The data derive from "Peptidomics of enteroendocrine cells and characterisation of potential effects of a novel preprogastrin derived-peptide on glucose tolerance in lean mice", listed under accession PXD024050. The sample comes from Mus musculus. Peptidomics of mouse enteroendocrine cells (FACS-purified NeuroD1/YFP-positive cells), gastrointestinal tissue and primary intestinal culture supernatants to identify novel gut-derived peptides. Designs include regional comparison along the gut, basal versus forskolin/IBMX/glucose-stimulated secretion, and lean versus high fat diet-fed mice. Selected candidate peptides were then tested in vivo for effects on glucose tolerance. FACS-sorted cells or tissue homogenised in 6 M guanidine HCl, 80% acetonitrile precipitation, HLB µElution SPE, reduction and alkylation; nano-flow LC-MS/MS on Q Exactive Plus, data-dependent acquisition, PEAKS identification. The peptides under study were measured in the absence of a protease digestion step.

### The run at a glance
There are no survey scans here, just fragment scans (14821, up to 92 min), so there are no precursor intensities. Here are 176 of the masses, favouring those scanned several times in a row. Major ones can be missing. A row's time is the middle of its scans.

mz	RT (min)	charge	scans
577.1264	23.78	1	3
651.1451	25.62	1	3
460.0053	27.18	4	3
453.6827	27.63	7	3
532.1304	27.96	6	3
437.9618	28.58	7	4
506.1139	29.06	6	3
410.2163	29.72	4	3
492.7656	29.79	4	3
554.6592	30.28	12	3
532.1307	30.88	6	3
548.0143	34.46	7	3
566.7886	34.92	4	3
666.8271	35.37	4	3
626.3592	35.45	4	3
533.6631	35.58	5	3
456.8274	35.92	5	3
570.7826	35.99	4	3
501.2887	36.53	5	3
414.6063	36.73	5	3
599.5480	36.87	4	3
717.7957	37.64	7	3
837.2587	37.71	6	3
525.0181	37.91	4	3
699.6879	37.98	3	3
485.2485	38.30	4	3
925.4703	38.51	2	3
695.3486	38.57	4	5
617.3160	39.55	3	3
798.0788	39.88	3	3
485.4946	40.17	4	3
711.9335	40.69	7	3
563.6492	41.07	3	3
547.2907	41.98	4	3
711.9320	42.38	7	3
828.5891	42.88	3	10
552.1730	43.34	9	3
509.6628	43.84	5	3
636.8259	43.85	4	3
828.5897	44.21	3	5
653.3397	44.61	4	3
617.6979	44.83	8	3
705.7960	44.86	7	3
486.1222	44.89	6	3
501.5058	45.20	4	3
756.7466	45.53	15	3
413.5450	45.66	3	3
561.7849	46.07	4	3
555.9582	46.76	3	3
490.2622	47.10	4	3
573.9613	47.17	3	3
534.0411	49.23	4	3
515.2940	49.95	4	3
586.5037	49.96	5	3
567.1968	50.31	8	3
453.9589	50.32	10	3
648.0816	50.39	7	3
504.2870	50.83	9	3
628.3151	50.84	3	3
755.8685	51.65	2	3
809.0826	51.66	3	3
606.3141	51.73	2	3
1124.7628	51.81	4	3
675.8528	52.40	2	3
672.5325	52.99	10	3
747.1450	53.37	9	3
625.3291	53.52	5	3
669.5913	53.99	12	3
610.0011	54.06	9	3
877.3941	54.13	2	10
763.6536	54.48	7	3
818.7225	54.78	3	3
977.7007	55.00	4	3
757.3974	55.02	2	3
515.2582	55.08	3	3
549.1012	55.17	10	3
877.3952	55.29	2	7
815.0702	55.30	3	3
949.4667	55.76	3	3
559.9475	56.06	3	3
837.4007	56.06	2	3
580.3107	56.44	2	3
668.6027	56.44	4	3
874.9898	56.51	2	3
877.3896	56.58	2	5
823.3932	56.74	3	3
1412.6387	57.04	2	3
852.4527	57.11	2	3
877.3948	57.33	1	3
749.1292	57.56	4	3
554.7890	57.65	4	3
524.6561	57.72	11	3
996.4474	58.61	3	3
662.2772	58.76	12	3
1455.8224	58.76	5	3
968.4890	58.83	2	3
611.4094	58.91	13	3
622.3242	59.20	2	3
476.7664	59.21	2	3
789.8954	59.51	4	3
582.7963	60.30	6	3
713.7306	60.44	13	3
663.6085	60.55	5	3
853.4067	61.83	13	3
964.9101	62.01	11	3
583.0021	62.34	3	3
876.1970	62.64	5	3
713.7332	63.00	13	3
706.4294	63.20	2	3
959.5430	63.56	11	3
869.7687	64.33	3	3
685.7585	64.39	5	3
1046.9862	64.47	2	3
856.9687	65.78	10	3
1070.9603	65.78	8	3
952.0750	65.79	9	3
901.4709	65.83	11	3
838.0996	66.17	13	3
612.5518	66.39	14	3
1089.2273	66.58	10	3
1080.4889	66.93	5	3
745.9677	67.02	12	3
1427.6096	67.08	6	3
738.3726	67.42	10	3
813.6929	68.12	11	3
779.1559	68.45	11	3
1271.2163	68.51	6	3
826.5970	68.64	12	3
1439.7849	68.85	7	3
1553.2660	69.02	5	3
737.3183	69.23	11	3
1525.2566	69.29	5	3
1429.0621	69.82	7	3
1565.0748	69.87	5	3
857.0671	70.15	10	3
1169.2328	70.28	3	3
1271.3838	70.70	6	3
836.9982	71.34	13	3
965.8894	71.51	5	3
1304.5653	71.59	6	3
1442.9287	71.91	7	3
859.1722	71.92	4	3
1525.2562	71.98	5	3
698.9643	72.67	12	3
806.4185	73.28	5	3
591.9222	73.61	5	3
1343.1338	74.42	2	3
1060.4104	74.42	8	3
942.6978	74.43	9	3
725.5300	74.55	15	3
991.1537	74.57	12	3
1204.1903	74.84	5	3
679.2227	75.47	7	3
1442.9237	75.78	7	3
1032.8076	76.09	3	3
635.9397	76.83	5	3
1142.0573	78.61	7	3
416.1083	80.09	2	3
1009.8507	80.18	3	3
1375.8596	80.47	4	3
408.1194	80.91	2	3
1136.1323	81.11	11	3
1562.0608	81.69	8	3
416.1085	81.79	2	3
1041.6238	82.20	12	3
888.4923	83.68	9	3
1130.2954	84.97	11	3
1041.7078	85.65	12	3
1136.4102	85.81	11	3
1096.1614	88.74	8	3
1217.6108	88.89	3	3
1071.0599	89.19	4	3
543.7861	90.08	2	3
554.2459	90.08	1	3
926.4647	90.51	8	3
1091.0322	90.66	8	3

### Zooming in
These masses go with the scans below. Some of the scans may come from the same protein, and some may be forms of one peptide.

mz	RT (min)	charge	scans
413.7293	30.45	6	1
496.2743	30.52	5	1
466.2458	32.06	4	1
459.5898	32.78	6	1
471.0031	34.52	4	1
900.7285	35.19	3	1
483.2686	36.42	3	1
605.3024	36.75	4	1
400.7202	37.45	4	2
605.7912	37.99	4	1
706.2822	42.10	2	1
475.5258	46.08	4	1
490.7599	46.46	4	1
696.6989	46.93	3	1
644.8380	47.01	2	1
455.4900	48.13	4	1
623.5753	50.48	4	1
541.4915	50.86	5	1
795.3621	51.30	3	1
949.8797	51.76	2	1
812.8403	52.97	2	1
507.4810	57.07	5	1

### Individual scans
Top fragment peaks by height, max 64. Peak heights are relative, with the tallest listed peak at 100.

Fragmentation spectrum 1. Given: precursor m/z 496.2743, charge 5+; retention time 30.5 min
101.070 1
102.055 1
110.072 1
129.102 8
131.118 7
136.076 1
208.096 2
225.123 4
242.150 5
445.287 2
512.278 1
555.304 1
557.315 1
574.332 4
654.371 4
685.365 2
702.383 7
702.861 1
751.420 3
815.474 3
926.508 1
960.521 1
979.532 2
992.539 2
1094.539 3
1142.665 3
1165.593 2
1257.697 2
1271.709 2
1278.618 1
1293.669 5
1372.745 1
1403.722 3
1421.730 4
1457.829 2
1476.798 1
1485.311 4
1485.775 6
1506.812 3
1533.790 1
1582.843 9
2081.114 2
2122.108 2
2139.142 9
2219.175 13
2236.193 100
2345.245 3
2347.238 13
Annotated peaks:
y4 445.287
y5 +E 574.332
y6 +Q 702.383
y7 +I 815.474
y10 +AKQ 1142.665
y11 +D 1257.697
y13 +PM 1485.775
y14 +P 1582.843
y19 2139.142
y20 +P 2236.193
b2 +LQ 242.150
b14³⁺ 512.278
y6-NH3 685.365
y8-NH3 926.508
y19-NH3 2122.108
y20-NH3 2219.175
y21-NH3 2347.238
b2-NH3 225.123
PGSQRK internal 654.371
imm. Q 101.070
imm. E 102.055
Plausible peptides:
* LQPGSQRKPPMDAKQIQEARKA (prob. 0.99)
Source protein: Glutathione S-transferase A1 (Gsta1, P13745)

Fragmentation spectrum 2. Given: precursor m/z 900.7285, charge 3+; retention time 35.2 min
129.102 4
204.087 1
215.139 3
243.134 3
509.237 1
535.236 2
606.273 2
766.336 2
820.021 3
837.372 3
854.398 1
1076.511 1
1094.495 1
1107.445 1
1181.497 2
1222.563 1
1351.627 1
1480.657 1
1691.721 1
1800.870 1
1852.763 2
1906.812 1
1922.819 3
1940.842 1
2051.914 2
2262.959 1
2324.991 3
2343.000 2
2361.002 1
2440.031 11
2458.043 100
Annotated peaks:
y5 535.236
y6 +A 606.273
y10 1107.445
y21 2361.002
y22 +P 2458.043
y22³⁺ 820.021
b2 +LE 243.134
y21-H2O 2343.000
y22-H2O 2440.031
a2 215.139
PPAQD internal 509.237
Plausible peptides:
* LEPPAQDQEAKEQEENEEAKSGED (prob. 0.60)
* other (prob. 0.40)
Source protein: Gamma-synuclein (Sncg, Q9Z0F7), if the peptide is right

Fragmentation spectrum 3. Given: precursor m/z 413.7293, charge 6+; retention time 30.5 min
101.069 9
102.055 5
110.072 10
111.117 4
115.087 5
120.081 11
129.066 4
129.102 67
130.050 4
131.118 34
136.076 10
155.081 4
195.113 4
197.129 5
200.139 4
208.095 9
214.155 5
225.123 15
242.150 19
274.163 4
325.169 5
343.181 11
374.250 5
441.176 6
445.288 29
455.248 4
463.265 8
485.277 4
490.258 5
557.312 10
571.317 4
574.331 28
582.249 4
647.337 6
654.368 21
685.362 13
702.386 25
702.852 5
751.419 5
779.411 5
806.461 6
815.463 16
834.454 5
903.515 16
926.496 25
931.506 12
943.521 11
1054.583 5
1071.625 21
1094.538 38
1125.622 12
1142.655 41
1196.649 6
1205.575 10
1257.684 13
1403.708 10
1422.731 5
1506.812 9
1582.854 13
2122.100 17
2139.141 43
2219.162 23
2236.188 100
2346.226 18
The same neutral mass as scan 1, in a different charge state and at about the same time. The peaks in common include that scan's y5, y6, y7, y10, y11, y14, y19 and y20.
Annotated peaks:
y3 +RKA 374.250
y4 +A 445.288
y5 +E 574.331
y6 +Q 702.386
y7 +I 815.463
y8 +Q 943.521
y9 +K 1071.625
y10 +A 1142.655
y11 +D 1257.684
y14 +PPM 1582.854
y19 2139.141
y20 +P 2236.188
b2 +LQ 242.150
y2-H2O 200.139
y6-NH3 685.362
y6-NH3²⁺ 343.181
y8-NH3 926.496
y8-H2O²⁺ 463.265
y9-NH3 1054.583
y10-NH3 1125.622
y19-NH3 2122.100
y20-NH3 2219.162
y21-H2O 2346.226
b2-NH3 225.123
a2 214.155
PG internal 155.081
PP internal 195.113
PPMD internal 441.176
PGSQRK internal 654.368
imm. E 102.055
Plausible peptides:
* LQPGSQRKPPMDAKQIQEARKA (prob. 0.99)
Source protein: Glutathione S-transferase A1 (Gsta1, P13745)

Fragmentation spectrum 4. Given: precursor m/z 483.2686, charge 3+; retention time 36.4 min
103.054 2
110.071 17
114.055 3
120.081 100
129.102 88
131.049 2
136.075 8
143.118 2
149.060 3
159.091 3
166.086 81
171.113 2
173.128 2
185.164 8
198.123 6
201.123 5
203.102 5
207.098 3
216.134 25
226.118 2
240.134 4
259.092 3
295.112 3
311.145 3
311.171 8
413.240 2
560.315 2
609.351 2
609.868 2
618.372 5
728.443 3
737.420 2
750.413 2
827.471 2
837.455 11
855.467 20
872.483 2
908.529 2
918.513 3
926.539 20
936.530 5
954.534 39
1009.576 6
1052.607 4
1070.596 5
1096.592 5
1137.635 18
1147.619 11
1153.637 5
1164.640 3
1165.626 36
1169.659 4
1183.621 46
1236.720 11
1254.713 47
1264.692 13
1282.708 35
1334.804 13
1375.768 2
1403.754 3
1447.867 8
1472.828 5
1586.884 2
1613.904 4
Annotated peaks:
y1 +F 166.086
y10²⁺ 560.315
b1 +[Acetyl]-A 114.055
b9 1009.576
b10 +S 1096.592
b11 +S 1183.621
b12 +V 1282.708
b3-H2O 311.171
b11-H2O 1165.626
b12-H2O 1264.692
a12 1254.713
VA-CO internal 143.118
VA internal 171.113
SK-H2O internal 198.123
SK internal 216.134
imm. F 120.081
Plausible peptides:
* [Acetyl]-ASKPEKRVASSVF (prob. 0.75)
* other (prob. 0.25)
Source protein: Filamin-binding LIM protein 1 (Fblim1, Q71FD7), if the peptide is right

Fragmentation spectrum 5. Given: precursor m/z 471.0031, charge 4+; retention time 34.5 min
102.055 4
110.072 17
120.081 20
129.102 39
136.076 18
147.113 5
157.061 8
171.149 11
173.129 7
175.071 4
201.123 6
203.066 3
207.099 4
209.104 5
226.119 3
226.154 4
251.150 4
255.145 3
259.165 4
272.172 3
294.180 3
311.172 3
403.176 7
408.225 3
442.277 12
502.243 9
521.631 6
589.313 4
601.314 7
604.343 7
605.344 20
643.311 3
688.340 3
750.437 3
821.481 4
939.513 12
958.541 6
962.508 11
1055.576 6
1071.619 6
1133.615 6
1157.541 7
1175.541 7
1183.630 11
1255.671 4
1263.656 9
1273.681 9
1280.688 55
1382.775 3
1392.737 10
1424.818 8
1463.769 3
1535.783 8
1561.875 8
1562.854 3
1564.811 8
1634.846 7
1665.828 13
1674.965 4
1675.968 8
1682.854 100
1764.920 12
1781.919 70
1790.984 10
Annotated peaks:
y10 1183.630
y11 +P 1280.688
y14 +MRD 1682.854
y15 +V 1781.919
b5 601.314
b9 1055.576
y11-NH3 1263.656
y14-NH3 1665.828
y15-NH3 1764.920
a2 171.149
PQ internal 226.119
MRD internal 403.176
VMRD internal 502.243
imm. F 120.081
Plausible peptides:
* VVMRDPQTKRSRGFGF (prob. 0.90)
Source protein: Heterogeneous nuclear ribonucleoprotein A3 (Hnrnpa3, Q8BG05)

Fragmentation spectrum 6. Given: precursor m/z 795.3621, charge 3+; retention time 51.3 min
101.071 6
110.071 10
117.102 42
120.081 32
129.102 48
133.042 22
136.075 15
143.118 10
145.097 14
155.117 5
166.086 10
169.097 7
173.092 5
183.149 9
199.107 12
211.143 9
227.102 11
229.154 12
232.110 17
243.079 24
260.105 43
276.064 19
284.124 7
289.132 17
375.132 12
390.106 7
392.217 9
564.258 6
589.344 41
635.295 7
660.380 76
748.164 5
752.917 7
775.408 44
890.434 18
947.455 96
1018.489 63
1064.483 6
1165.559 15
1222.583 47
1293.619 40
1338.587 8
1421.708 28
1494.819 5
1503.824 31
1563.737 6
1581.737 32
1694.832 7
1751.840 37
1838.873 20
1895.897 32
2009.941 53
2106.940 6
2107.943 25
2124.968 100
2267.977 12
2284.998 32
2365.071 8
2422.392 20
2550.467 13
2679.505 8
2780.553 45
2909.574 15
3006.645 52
Annotated peaks:
y1 +F 166.086
y5 589.344
y6 +A 660.380
y7 +D 775.408
y8 +D 890.434
y9 +G 947.455
y10 +A 1018.489
y11 +F 1165.559
y12 +G 1222.583
y13 +A 1293.619
y14 +K 1421.708
y15 +C[Carbamidomethyl] 1581.737
y16 +L 1694.832
y17 +G 1751.840
y18 +S 1838.873
y19 +G 1895.897
y20 +N 2009.941
y21 +D 2124.968
y22 +C[Carbamidomethyl] 2284.998
b2 +VC[Carbamidomethyl] 260.105
b3 +D 375.132
y15-H2O 1563.737
y21-H2O 2106.940
y21-NH3 2107.943
y22-NH3 2267.977
a2 232.110
AP internal 169.097
C[Carbamidomethyl]D internal 276.064
DAP internal 284.124
C[Carbamidomethyl]K internal 289.132
C[Carbamidomethyl]DN internal 390.106
imm. F 120.081
imm. C(cam) 133.042
Plausible peptides:
* VC[Carbamidomethyl]DNGSGLC[Carbamidomethyl]KAGFAGDDAPRAVF (prob. 0.99)
Source protein: Actin, gamma-enteric smooth muscle (Actg2, P63268) (or a close relative)

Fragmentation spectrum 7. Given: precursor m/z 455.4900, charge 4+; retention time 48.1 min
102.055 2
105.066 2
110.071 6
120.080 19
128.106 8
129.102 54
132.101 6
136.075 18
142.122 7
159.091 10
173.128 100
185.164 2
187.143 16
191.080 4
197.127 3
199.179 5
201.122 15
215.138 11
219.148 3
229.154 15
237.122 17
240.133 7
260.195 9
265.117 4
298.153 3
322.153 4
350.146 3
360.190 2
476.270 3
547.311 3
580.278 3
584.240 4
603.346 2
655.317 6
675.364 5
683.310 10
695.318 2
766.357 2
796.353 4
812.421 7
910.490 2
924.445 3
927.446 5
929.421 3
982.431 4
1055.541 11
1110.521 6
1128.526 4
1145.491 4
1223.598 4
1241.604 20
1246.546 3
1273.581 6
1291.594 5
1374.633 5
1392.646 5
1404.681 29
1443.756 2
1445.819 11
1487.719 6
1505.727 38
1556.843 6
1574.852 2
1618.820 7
Annotated peaks:
y1 +L 132.101
y2 +K 260.195
y4 +SE 476.270
y7 +GAA 675.364
y8 +H 812.421
y9 +D 927.446
y10 +K 1055.541
y12 +YW 1404.681
y13 +T 1505.727
y14 +I 1618.820
b2 +SI 201.122
y13-H2O 1487.719
a2 173.128
IT-CO internal 187.143
IT-H2O internal 197.127
IT internal 215.138
TY-CO internal 237.122
TY internal 265.117
YW-CO internal 322.153
YW internal 350.146
imm. E 102.055
imm. H 110.071
imm. Y 136.075
imm. W 159.091
Plausible peptides:
* SIITYWKDHGAASEKL (prob. 0.99)
Source protein: Chitinase-like protein 4 (Chil4, Q91Z98)

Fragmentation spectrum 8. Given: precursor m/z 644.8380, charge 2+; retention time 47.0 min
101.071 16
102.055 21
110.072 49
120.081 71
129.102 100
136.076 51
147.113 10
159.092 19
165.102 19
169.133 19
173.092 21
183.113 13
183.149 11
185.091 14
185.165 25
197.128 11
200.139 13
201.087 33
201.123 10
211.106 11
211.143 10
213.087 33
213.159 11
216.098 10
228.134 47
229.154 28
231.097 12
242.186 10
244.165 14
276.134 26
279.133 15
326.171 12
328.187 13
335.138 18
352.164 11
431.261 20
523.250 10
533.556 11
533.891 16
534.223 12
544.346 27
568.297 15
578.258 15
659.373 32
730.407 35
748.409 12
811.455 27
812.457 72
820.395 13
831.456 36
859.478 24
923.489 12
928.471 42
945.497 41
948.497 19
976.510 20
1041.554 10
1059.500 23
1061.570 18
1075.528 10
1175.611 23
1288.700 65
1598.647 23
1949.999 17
Annotated peaks:
y1 +K 147.113
y4 +GNL 431.261
y5 +L 544.346
y6 +D 659.373
y7 +A 730.407
y8 +T 831.456
y9 +N 945.497
b2 +ET 231.097
y1-H2O 129.102
y2-H2O 242.186
y9-NH3 928.471
y10-NH3 1041.554
b2-H2O 213.087
b3-H2O 326.171
a1 102.055
Plausible peptides:
* ETLNTADLGNLK (prob. 0.99)
Source protein: BPI fold-containing family A member 2 (Bpifa2, P07743)

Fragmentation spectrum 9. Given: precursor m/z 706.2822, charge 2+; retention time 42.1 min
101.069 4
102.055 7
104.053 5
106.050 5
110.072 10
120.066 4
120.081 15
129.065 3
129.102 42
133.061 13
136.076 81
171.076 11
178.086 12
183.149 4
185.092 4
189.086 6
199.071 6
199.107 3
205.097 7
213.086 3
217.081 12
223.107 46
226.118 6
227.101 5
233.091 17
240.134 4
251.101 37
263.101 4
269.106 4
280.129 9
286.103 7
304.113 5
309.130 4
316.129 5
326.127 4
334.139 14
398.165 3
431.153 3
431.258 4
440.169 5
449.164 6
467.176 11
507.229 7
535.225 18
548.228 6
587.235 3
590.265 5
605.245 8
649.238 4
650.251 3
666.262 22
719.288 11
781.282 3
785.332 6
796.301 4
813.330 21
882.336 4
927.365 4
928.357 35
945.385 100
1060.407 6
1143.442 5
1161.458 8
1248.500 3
Annotated peaks:
y1 +N 133.061
y2 +F 280.129
y4 +HM 548.228
y5 +G 605.245
y6 +N 719.288
y8 +PE 945.385
y9 +D 1060.407
y10 +T 1161.458
y11 +S 1248.500
b2 +YS 251.101
b4 +TD 467.176
y2-NH3 263.101
y8-H2O 927.365
y8-NH3 928.357
y10-H2O 1143.442
b2-H2O 233.091
b3-H2O 334.139
b4-H2O 449.164
a2 223.107
ST-H2O internal 171.076
DP-CO internal 185.092
ST internal 189.086
TD-H2O internal 199.071
PE-CO internal 199.107
DP internal 213.086
TD internal 217.081
PE internal 227.101
HM internal 269.106
STD-H2O internal 286.103
STD internal 304.113
NGH internal 309.130
GHM internal 326.127
PENG internal 398.165
NGHM internal 440.169
PENGH internal 535.225
PENGHM internal 666.262
imm. E 102.055
imm. M 104.053
imm. H 110.072
imm. F 120.081
imm. Y 136.076
Plausible peptides:
* YSTDPENGHMFN (prob. 0.99)
Source protein: Glutathione S-transferase 3, mitochondrial (Mgst3, Q9CPU4)

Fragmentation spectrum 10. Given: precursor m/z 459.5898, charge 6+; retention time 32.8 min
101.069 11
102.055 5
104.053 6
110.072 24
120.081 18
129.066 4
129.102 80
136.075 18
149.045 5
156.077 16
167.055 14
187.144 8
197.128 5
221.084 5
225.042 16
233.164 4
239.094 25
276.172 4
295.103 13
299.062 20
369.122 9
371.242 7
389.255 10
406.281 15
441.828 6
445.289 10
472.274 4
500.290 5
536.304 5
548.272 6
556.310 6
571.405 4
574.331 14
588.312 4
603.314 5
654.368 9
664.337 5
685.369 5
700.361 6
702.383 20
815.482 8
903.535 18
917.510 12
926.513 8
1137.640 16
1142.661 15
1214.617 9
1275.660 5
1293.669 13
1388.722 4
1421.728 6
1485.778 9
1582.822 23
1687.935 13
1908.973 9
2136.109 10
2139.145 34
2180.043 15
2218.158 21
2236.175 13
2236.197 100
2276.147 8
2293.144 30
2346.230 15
Relative to scan 1, this peptide measures about 275.16 Da heavier. The peaks in common include that scan's y5, y6, y7, y10, y13, y14, y19 and y20.
Annotated peaks:
y4 445.289
y5 +E 574.331
y6 +Q 702.383
y7 +I 815.482
y8²⁺ +Q 472.274
y10 +AK 1142.661
y12 +MD 1388.722
y13 +P 1485.778
y14 +P 1582.822
y19 2139.145
y20 +P 2236.197
b2 +KF 276.172
b3 +L 389.255
y5-H2O 556.310
y6-NH3 685.369
y8-NH3 926.513
y20-H2O 2218.158
y21-H2O 2346.230
b3-H2O 371.242
b4-NH3 500.290
b6-NH3 654.368
imm. E 102.055
imm. M 104.053
imm. F 120.081
Plausible peptides:
* KFLQPGSQRKPPMDAKQIQEARKA (prob. 0.99)
Source protein: Glutathione S-transferase A1 (Gsta1, P13745)

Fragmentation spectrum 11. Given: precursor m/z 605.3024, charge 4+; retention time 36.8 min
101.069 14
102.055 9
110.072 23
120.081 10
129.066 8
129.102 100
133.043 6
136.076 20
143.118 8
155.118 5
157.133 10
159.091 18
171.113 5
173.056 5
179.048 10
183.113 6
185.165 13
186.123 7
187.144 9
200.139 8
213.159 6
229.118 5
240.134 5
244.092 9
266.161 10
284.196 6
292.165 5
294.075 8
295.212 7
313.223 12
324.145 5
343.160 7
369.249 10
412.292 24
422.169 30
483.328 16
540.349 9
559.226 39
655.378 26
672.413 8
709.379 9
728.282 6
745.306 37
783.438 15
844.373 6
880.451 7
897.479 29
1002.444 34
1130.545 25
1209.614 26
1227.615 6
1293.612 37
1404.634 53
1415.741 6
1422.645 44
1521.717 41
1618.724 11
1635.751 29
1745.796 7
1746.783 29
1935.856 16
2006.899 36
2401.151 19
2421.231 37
Annotated peaks:
y1 +C[Carbamidomethyl] 179.048
y2 +D 294.075
y3 +K 422.169
y4 +H 559.226
y5 +W 745.306
y6 +V 844.373
y8 +GT 1002.444
y9 +K 1130.545
y10 +Y 1293.612
y11 +E 1422.645
y12 +V 1521.717
y13 +N 1635.751
y16 +GDQ 1935.856
y17 +A 2006.899
b2 +KA 200.139
b3 +I 313.223
b4 +V 412.292
b5 +A 483.328
b6 +G 540.349
b7 +D 655.378
b8 +Q 783.438
b9 +N 897.479
y5-NH3 728.282
y11-H2O 1404.634
y13-NH3 1618.724
y14-H2O 1745.796
y14-NH3 1746.783
b2-NH3 183.113
b3-H2O 295.212
b9-NH3 880.451
AG internal 129.066
VA-CO internal 143.118
VA internal 171.113
GD internal 173.056
IV-CO internal 185.165
KG internal 186.123
IV internal 213.159
VE internal 229.118
DQ internal 244.092
HK internal 266.161
AIV internal 284.196
YK internal 292.165
WH internal 324.145
NVE internal 343.160
imm. E 102.055
imm. H 110.072
imm. C(cam) 133.043
imm. Y 136.076
imm. W 159.091
Plausible peptides:
* KAIVAGDQNVEYKGTVWHKDC[Carbamidomethyl] (prob. 0.99)
Source protein: Four and a half LIM domains protein 1 (Fhl1, P97447)

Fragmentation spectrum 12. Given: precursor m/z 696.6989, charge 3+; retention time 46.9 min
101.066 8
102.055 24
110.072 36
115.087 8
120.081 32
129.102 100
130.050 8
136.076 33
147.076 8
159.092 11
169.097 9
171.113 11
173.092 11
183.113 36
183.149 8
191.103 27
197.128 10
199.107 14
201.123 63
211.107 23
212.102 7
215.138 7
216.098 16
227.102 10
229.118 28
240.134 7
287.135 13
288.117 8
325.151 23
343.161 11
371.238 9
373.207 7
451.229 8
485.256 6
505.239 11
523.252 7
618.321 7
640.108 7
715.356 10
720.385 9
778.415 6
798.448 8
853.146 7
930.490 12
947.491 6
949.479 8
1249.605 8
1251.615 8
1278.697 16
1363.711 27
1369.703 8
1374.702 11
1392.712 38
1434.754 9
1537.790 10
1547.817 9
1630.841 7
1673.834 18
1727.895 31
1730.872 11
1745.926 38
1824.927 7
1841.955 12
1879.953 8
Annotated peaks:
y2 +TA 191.103
y7 720.385
y12 1249.605
y14 +GK 1434.754
y15 +L 1547.817
y17 +PT 1745.926
y18²⁺ +N 930.490
b2 +EV 229.118
b3 +N 343.161
b18²⁺ 949.479
y2-H2O 173.092
y3-H2O 287.135
y3-NH3 288.117
y16-H2O 1630.841
y17-H2O 1727.895
y18-H2O 1841.955
b2-H2O 211.107
b3-H2O 325.151
b5-H2O 523.252
b12-H2O 1251.615
b18-H2O 1879.953
a1 102.055
a2 201.123
Plausible peptides:
* EVNPTLGKTAEEVKSTVNTA (prob. 0.90)
Source protein: Arginase-1 (Arg1, Q61176)

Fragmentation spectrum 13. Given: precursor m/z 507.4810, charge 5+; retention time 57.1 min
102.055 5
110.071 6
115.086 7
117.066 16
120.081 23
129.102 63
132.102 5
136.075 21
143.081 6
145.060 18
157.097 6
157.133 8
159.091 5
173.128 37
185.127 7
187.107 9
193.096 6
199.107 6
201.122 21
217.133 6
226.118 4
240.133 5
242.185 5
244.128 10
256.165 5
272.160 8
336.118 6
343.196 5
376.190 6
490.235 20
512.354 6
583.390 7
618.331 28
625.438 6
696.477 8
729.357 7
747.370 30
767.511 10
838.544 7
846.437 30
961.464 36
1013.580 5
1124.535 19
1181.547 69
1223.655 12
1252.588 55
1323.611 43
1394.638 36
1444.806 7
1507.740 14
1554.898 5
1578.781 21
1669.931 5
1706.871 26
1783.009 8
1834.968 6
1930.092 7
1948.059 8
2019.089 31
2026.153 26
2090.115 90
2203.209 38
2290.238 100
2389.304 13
Annotated peaks: nothing assigned
Plausible peptides: none found

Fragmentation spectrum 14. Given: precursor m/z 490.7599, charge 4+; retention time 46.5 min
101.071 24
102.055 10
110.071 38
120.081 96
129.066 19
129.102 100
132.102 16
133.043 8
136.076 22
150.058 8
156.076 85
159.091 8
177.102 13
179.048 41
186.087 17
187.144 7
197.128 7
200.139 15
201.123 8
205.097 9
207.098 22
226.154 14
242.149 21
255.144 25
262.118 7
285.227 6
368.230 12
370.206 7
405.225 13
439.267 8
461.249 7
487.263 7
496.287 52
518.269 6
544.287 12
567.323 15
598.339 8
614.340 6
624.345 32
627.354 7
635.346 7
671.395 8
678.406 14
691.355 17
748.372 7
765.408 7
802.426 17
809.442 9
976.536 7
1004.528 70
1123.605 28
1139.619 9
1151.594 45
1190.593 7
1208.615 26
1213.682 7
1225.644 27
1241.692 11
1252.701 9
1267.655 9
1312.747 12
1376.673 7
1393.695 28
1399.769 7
Annotated peaks:
y1 +H 156.076
y2 +V 255.144
y3 +L 368.230
y4 +A 439.267
y5 +G 496.287
y6 +A 567.323
y7 +G 624.345
b2 +AK 200.139
b4 +NF 461.249
b5 +G 518.269
b10 1004.528
b11 +F 1151.594
b12 +G 1208.615
b14 +QG 1393.695
b14-NH3 1376.673
a10 976.536
a11 1123.605
GA internal 129.066
FG-CO internal 177.102
GQ internal 186.087
FG internal 205.097
PK internal 226.154
GAL internal 242.149
NF internal 262.118
PKGFG internal 487.263
imm. Q 101.071
imm. H 110.071
imm. F 120.081
Plausible peptides:
* AKNFGPKGFGFGQGAGALVH (prob. 0.99)
Source protein: Cysteine and glycine-rich protein 1 (Csrp1, P97315)

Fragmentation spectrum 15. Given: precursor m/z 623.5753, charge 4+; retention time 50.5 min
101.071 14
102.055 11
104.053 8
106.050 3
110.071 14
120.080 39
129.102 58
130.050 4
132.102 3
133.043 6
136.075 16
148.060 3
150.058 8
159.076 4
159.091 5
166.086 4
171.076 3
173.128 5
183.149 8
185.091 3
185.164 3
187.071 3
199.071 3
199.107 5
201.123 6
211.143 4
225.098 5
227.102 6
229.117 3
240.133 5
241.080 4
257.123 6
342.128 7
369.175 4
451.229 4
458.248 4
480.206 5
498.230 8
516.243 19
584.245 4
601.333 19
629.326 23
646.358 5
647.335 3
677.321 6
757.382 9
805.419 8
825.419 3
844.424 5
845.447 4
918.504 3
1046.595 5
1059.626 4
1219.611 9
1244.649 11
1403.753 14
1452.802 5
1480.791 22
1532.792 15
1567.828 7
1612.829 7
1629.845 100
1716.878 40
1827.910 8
Annotated peaks:
y1 +M 150.058
y6 677.321
y7 +K 805.419
y8 +L 918.504
y9 +K 1046.595
y12 +DLE 1403.753
y13 +E 1532.792
y14 +P 1629.845
y15 +S 1716.878
b5 647.335
y14-NH3 1612.829
y16-NH3 1827.910
b2-H2O 241.080
b3-H2O 369.175
b3-H2O²⁺ 185.091
b4-H2O 516.243
b5-H2O 629.326
b6-H2O 757.382
b7-H2O 844.424
a1 102.055
PE-CO internal 199.107
DL-CO internal 201.123
PE internal 227.102
DL internal 229.117
PED internal 342.128
imm. Q 101.071
imm. M 104.053
imm. F 120.080
Plausible peptides:
* EEKFIQSPEDLEKLKKDGNLM (prob. 0.99)
Source protein: Glutathione S-transferase A1 (Gsta1, P13745) (or a close relative)

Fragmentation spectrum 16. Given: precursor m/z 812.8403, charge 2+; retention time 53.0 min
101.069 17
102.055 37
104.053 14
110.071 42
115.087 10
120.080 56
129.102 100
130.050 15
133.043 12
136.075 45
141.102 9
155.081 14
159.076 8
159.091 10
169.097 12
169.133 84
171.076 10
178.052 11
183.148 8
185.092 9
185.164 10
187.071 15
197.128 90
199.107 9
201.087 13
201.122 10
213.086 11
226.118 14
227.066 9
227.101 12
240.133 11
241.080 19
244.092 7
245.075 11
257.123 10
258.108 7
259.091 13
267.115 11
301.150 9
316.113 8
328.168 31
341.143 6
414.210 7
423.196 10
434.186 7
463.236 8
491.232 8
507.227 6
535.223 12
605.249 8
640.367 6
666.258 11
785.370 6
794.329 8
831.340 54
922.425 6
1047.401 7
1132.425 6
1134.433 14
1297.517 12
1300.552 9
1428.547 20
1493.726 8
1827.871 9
Annotated peaks:
y3 +HMF 434.186
y5 +NG 605.249
y7 +PE 831.340
y9 +TD 1047.401
y10 +S 1134.433
y11 +Y 1297.517
y12 +M 1428.547
b2 +PV 197.128
b3 +M 328.168
b4 +Y 491.232
b7 +STD 794.329
a2 169.133
a4 463.236
DP-CO internal 185.092
PE-CO internal 199.107
DP internal 213.086
PE internal 227.101
EN internal 244.092
PEN internal 341.143
PENGH internal 535.223
imm. E 102.055
imm. M 104.053
imm. H 110.071
imm. F 120.080
imm. Y 136.075
Plausible peptides:
* PVMYSTDPENGHMF (prob. 0.99)
Source protein: Glutathione S-transferase 3, mitochondrial (Mgst3, Q9CPU4)

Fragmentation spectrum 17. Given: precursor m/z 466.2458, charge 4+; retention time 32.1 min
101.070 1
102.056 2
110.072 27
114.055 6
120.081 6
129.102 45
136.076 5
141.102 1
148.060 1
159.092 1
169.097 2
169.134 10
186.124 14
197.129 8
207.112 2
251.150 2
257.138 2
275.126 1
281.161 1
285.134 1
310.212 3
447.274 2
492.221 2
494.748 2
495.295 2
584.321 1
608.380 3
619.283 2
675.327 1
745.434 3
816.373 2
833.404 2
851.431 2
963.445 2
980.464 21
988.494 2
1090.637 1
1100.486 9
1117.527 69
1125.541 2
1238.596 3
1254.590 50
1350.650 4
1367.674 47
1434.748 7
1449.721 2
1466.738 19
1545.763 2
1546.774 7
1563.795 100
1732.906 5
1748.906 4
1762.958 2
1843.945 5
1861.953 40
Annotated peaks:
y1 +E 148.060
y4 +GRM 492.221
y7 +NAR 833.404
y8 +F 980.464
y9 +H 1117.527
y10 +H 1254.590
y11 +L 1367.674
y12 +V 1466.738
y13 +P 1563.795
y15 +GK 1748.906
b1 +[Acetyl]-A 114.055
b5 495.295
b6 +L 608.380
b7 +H 745.434
y7-NH3 816.373
y8-NH3 963.445
y10-NH3²⁺ 619.283
y11-NH3 1350.650
y11-H2O²⁺ 675.327
y12-NH3 1449.721
y13-H2O 1545.763
y13-NH3 1546.774
b3-H2O 281.161
prec 1861.953
PV-CO internal 169.134
GK internal 186.124
PV internal 197.129
LH internal 251.150
HF-CO internal 257.138
HH internal 275.126
HF internal 285.134
PVL internal 310.212
PVLH internal 447.274
imm. E 102.056
imm. H 110.072
imm. F 120.081
Plausible peptides:
* [Acetyl]-AGKPVLHHFNARGRME (prob. 0.99)
Source protein: a variant or close relative of Glutathione S-transferase A1 (Gsta1, P13745)

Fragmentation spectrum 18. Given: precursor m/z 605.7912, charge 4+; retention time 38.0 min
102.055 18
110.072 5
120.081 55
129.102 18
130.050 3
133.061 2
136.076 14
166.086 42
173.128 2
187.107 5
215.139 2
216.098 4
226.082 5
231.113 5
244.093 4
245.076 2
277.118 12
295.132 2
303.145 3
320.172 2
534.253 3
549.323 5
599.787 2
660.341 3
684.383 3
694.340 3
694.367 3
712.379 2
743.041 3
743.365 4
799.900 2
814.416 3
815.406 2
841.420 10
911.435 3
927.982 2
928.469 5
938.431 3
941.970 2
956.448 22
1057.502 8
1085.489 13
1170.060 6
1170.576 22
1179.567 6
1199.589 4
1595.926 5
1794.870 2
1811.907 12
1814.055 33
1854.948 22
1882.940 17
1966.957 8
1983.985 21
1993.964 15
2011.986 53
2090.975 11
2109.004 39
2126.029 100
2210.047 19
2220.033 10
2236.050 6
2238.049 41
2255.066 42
Annotated peaks:
y1 +F 166.086
y2 +E 295.132
b2 +YR 320.172
b5 +TKY 712.379
b6 +E 841.420
b7 +D 956.448
b8 +E 1085.489
b9²⁺ +I 599.787
b14 1811.907
b15 +A 1882.940
b15²⁺ 941.970
b16 +E 2011.986
b17 +N 2126.029
b18 +E 2255.066
y2-H2O 277.118
b2-NH3 303.145
b5-H2O 694.367
b7-H2O 938.431
b14-NH3 1794.870
b16-H2O 1993.964
b17-NH3 2109.004
b18-NH3 2238.049
a5 684.383
a8 1057.502
a15 1854.948
a16 1983.985
TN internal 216.098
EN-H2O internal 226.082
EN internal 244.093
ED internal 245.076
imm. E 102.055
imm. F 120.081
imm. Y 136.076
Plausible peptides:
* YRTKYEDEINKRTNAENEF (prob. 0.99)
Source protein: Keratin, type II cytoskeletal 1 (Krt1, P04104) (or a close relative)

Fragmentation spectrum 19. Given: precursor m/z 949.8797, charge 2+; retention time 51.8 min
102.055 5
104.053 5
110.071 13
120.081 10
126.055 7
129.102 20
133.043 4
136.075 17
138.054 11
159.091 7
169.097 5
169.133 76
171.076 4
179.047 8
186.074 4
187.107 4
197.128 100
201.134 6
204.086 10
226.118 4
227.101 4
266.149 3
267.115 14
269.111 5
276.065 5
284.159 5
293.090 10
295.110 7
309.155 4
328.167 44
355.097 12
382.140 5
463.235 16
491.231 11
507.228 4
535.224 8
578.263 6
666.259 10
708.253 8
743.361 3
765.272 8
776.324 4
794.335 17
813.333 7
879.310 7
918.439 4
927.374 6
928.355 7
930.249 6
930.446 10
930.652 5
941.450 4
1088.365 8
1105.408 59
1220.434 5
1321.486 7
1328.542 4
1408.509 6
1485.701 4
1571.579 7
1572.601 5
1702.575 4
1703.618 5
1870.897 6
Against scan 16, the neutral mass is about 274.08 Da heavier. The peaks in common include scan 16's b2, b3, b4 and b7. Moved by the same mass: scan 16's y3 to 708.253 (y5 here), y5 to 879.310 (y7 here), y7 to 1105.408 (y9 here), y9 to 1321.486 (y11 here), y10 to 1408.509 (y12 here).
Annotated peaks:
y1 +C[Carbamidomethyl] 179.047
y2 +N 293.090
y5 +HMF 708.253
y6 +G 765.272
y7 +N 879.310
y9 +PE 1105.408
y10 +D 1220.434
y11 +T 1321.486
y12 +S 1408.509
y13 +Y 1571.579
b2 +PV 197.128
b3 +M 328.167
b4 +Y 491.231
b5 +S 578.263
b7 +TD 794.335
b12 1328.542
y2-NH3 276.065
y9-NH3 1088.365
b7-H2O 776.324
a2 169.133
a4 463.235
PE internal 227.101
MY-CO internal 267.115
MY internal 295.110
MYS internal 382.140
PENGH internal 535.224
PENGHM internal 666.259
imm. E 102.055
imm. M 104.053
imm. H 110.071
imm. F 120.081
imm. C(cam) 133.043
imm. Y 136.075
Plausible peptides:
* PVMYSTDPENGHMFNC[Carbamidomethyl] (prob. 0.99)
Source protein: Glutathione S-transferase 3, mitochondrial (Mgst3, Q9CPU4)

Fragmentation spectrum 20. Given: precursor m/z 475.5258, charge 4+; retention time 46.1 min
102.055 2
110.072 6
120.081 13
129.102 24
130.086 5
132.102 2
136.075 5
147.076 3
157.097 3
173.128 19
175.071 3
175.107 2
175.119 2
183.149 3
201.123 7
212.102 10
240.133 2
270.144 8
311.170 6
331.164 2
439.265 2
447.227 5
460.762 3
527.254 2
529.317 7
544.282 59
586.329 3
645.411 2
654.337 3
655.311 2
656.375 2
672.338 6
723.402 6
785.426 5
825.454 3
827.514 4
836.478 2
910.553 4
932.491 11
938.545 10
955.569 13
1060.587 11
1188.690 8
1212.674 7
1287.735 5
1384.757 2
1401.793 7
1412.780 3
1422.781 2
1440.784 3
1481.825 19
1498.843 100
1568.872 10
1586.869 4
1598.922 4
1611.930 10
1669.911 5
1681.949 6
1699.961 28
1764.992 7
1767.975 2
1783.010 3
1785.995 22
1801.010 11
Annotated peaks:
y1 +R 175.119
y4 +GSQ 447.227
y5 +P 544.282
y6 +Q 672.338
y7 +L 785.426
y8 +F 932.491
y9 +K 1060.587
y10 +K 1188.690
y12 +NV 1401.793
y13 +P 1498.843
y14 +L 1611.930
y16 +SS 1785.995
b2 +IS 201.123
y5-NH3 527.254
y6-H2O 654.337
y6-NH3 655.311
y10-NH3²⁺ 586.329
y12-NH3 1384.757
y13-NH3 1481.825
y15-NH3 1681.949
y16-H2O 1767.975
b3-H2O 270.144
a2 173.128
SS-CO internal 147.076
SS internal 175.071
PN internal 212.102
PNV internal 311.170
PNVK internal 439.265
imm. F 120.081
Plausible peptides:
* ISSLPNVKKFLQPGSQR (prob. 0.99)
Source protein: Glutathione S-transferase A1 (Gsta1, P13745)

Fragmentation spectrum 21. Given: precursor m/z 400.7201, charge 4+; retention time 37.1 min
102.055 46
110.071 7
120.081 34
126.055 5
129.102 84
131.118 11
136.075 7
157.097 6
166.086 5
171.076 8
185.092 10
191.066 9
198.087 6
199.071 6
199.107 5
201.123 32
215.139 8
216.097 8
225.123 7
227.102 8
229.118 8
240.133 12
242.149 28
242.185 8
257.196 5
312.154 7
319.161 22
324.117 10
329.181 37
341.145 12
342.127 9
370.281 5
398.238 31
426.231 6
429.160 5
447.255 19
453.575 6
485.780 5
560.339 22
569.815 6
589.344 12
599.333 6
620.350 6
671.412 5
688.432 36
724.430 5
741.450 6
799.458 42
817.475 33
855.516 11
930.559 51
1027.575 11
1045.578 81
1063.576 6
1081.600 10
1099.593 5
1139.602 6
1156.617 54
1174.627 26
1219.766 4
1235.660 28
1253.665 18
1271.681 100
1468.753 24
Annotated peaks:
y2 +DG 191.066
y3 +K 319.161
y4 +K 447.255
y5 +L 560.339
y6 +K 688.432
y7 +E 817.475
y8 +L 930.559
y9 +D 1045.578
y10 +E 1174.627
y11 +P 1271.681
y12³⁺ +S 453.575
b2 +IQ 242.149
b3 +S 329.181
b4 +P 426.231
y6-NH3 671.412
y7-H2O 799.458
y9-H2O 1027.575
y10-H2O 1156.617
y11-H2O 1253.665
y13-H2O 1468.753
b2-NH3 225.123
b3-NH3 312.154
a4 398.238
SP-CO internal 157.097
SP internal 185.092
QS-H2O internal 198.087
PE-CO internal 199.107
DL-CO internal 201.123
QS internal 216.097
PE internal 227.102
DL internal 229.118
KL internal 242.185
KK internal 257.196
PED-H2O internal 324.117
PED internal 342.127
KLK internal 370.281
SPED internal 429.160
imm. E 102.055
Plausible peptides:
* IQSPEDLEKLKKDG (prob. 0.99)
Source protein: Glutathione S-transferase A1 (Gsta1, P13745) (or a close relative)

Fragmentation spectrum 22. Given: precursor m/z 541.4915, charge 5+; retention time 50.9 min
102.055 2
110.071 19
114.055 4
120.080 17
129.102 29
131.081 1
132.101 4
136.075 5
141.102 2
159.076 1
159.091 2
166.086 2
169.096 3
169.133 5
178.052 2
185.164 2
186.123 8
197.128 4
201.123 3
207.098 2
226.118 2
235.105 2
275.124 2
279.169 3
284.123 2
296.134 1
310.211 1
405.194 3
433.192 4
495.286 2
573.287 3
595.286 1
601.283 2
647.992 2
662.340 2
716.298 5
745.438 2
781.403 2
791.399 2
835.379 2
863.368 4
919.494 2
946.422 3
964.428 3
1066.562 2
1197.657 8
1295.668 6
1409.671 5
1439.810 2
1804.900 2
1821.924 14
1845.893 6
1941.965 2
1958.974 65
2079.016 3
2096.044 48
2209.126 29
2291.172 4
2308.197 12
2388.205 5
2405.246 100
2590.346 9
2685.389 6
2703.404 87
Against scan 17, this peptide measures about 841.47 Da heavier. Shared peaks include that scan's b1, b5 and b7. Shifted by that mass: scan 17's y8 to 1821.924 (y14 here), y9 to 1958.974 (y15 here), y10 to 2096.044 (y16 here), y11 to 2209.126 (y17 here), y12 to 2308.197 (y18 here).
Annotated peaks:
y1 +L 132.101
y14 1821.924
y15 +H 1958.974
y16 +H 2096.044
y17 +L 2209.126
y18 +V 2308.197
y19 +P 2405.246
y21 +GK 2590.346
y21²⁺ 1295.668
b1 +[Acetyl]-A 114.055
b5 495.286
b7 +LH 745.438
y14-NH3 1804.900
y15-NH3 1941.965
y16-NH3 2079.016
y18-NH3 2291.172
y19-NH3 2388.205
prec 2703.404
PV-CO internal 169.133
GK internal 186.123
PV internal 197.128
HH internal 275.124
PVL internal 310.211
imm. E 102.055
imm. H 110.071
imm. F 120.080
imm. W 159.091
Plausible peptides:
* [Acetyl]-AGKPVLHHFNARGRMEC[Carbamidomethyl]IRWLL (prob. 0.90)
Source protein: a variant or close relative of Glutathione S-transferase A1 (Gsta1, P13745)

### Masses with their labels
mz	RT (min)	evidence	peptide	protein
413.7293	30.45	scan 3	LQPGSQRKPPMDAKQIQEARKA	Gsta1
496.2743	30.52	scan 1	LQPGSQRKPPMDAKQIQEARKA	Gsta1
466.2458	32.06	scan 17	[Acetyl]-AGKPVLHHFNARGRME	a variant or close relative of Gsta1
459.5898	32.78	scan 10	KFLQPGSQRKPPMDAKQIQEARKA	Gsta1
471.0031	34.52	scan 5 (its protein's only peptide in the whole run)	VVMRDPQTKRSRGFGF	Hnrnpa3 (rests on one peptide)
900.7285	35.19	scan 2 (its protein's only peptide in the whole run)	LEPPAQDQEAKEQEENEEAKSGED (uncertain)	Sncg, if the peptide is right (rests on one peptide)
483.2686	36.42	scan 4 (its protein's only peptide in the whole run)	[Acetyl]-ASKPEKRVASSVF (uncertain)	Fblim1, if the peptide is right (rests on one peptide)
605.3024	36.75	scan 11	KAIVAGDQNVEYKGTVWHKDC[Carbamidomethyl]	Fhl1
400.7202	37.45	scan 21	IQSPEDLEKLKKDG	Gsta1 (or a close relative)
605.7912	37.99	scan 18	YRTKYEDEINKRTNAENEF	Krt1 (or a close relative)
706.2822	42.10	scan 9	YSTDPENGHMFN	Mgst3
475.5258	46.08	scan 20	ISSLPNVKKFLQPGSQR	Gsta1
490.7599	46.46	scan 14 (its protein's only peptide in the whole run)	AKNFGPKGFGFGQGAGALVH	Csrp1 (rests on one peptide)
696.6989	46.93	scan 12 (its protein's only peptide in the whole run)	EVNPTLGKTAEEVKSTVNTA	Arg1 (rests on one peptide)
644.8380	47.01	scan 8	ETLNTADLGNLK	Bpifa2
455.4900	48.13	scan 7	SIITYWKDHGAASEKL	Chil4
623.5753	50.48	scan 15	EEKFIQSPEDLEKLKKDGNLM	Gsta1 (or a close relative)
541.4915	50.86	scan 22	[Acetyl]-AGKPVLHHFNARGRMEC[Carbamidomethyl]IRWLL	a variant or close relative of Gsta1
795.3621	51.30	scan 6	VC[Carbamidomethyl]DNGSGLC[Carbamidomethyl]KAGFAGDDAPRAVF	Actg2 (or a close relative)
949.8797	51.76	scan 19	PVMYSTDPENGHMFNC[Carbamidomethyl]	Mgst3
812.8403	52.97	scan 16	PVMYSTDPENGHMF	Mgst3
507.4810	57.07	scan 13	unassigned	-

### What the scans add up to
- Scans 1, 3, 10, 15, 17, 20, 21 and 22: 7 peptides of Glutathione S-transferase A1 (Gsta1, P13745) or of its close relatives.
- Scans 9, 16 and 19: 3 peptides of Glutathione S-transferase 3, mitochondrial (Mgst3, Q9CPU4). These scans cover residues 41-56 of its 153 residues.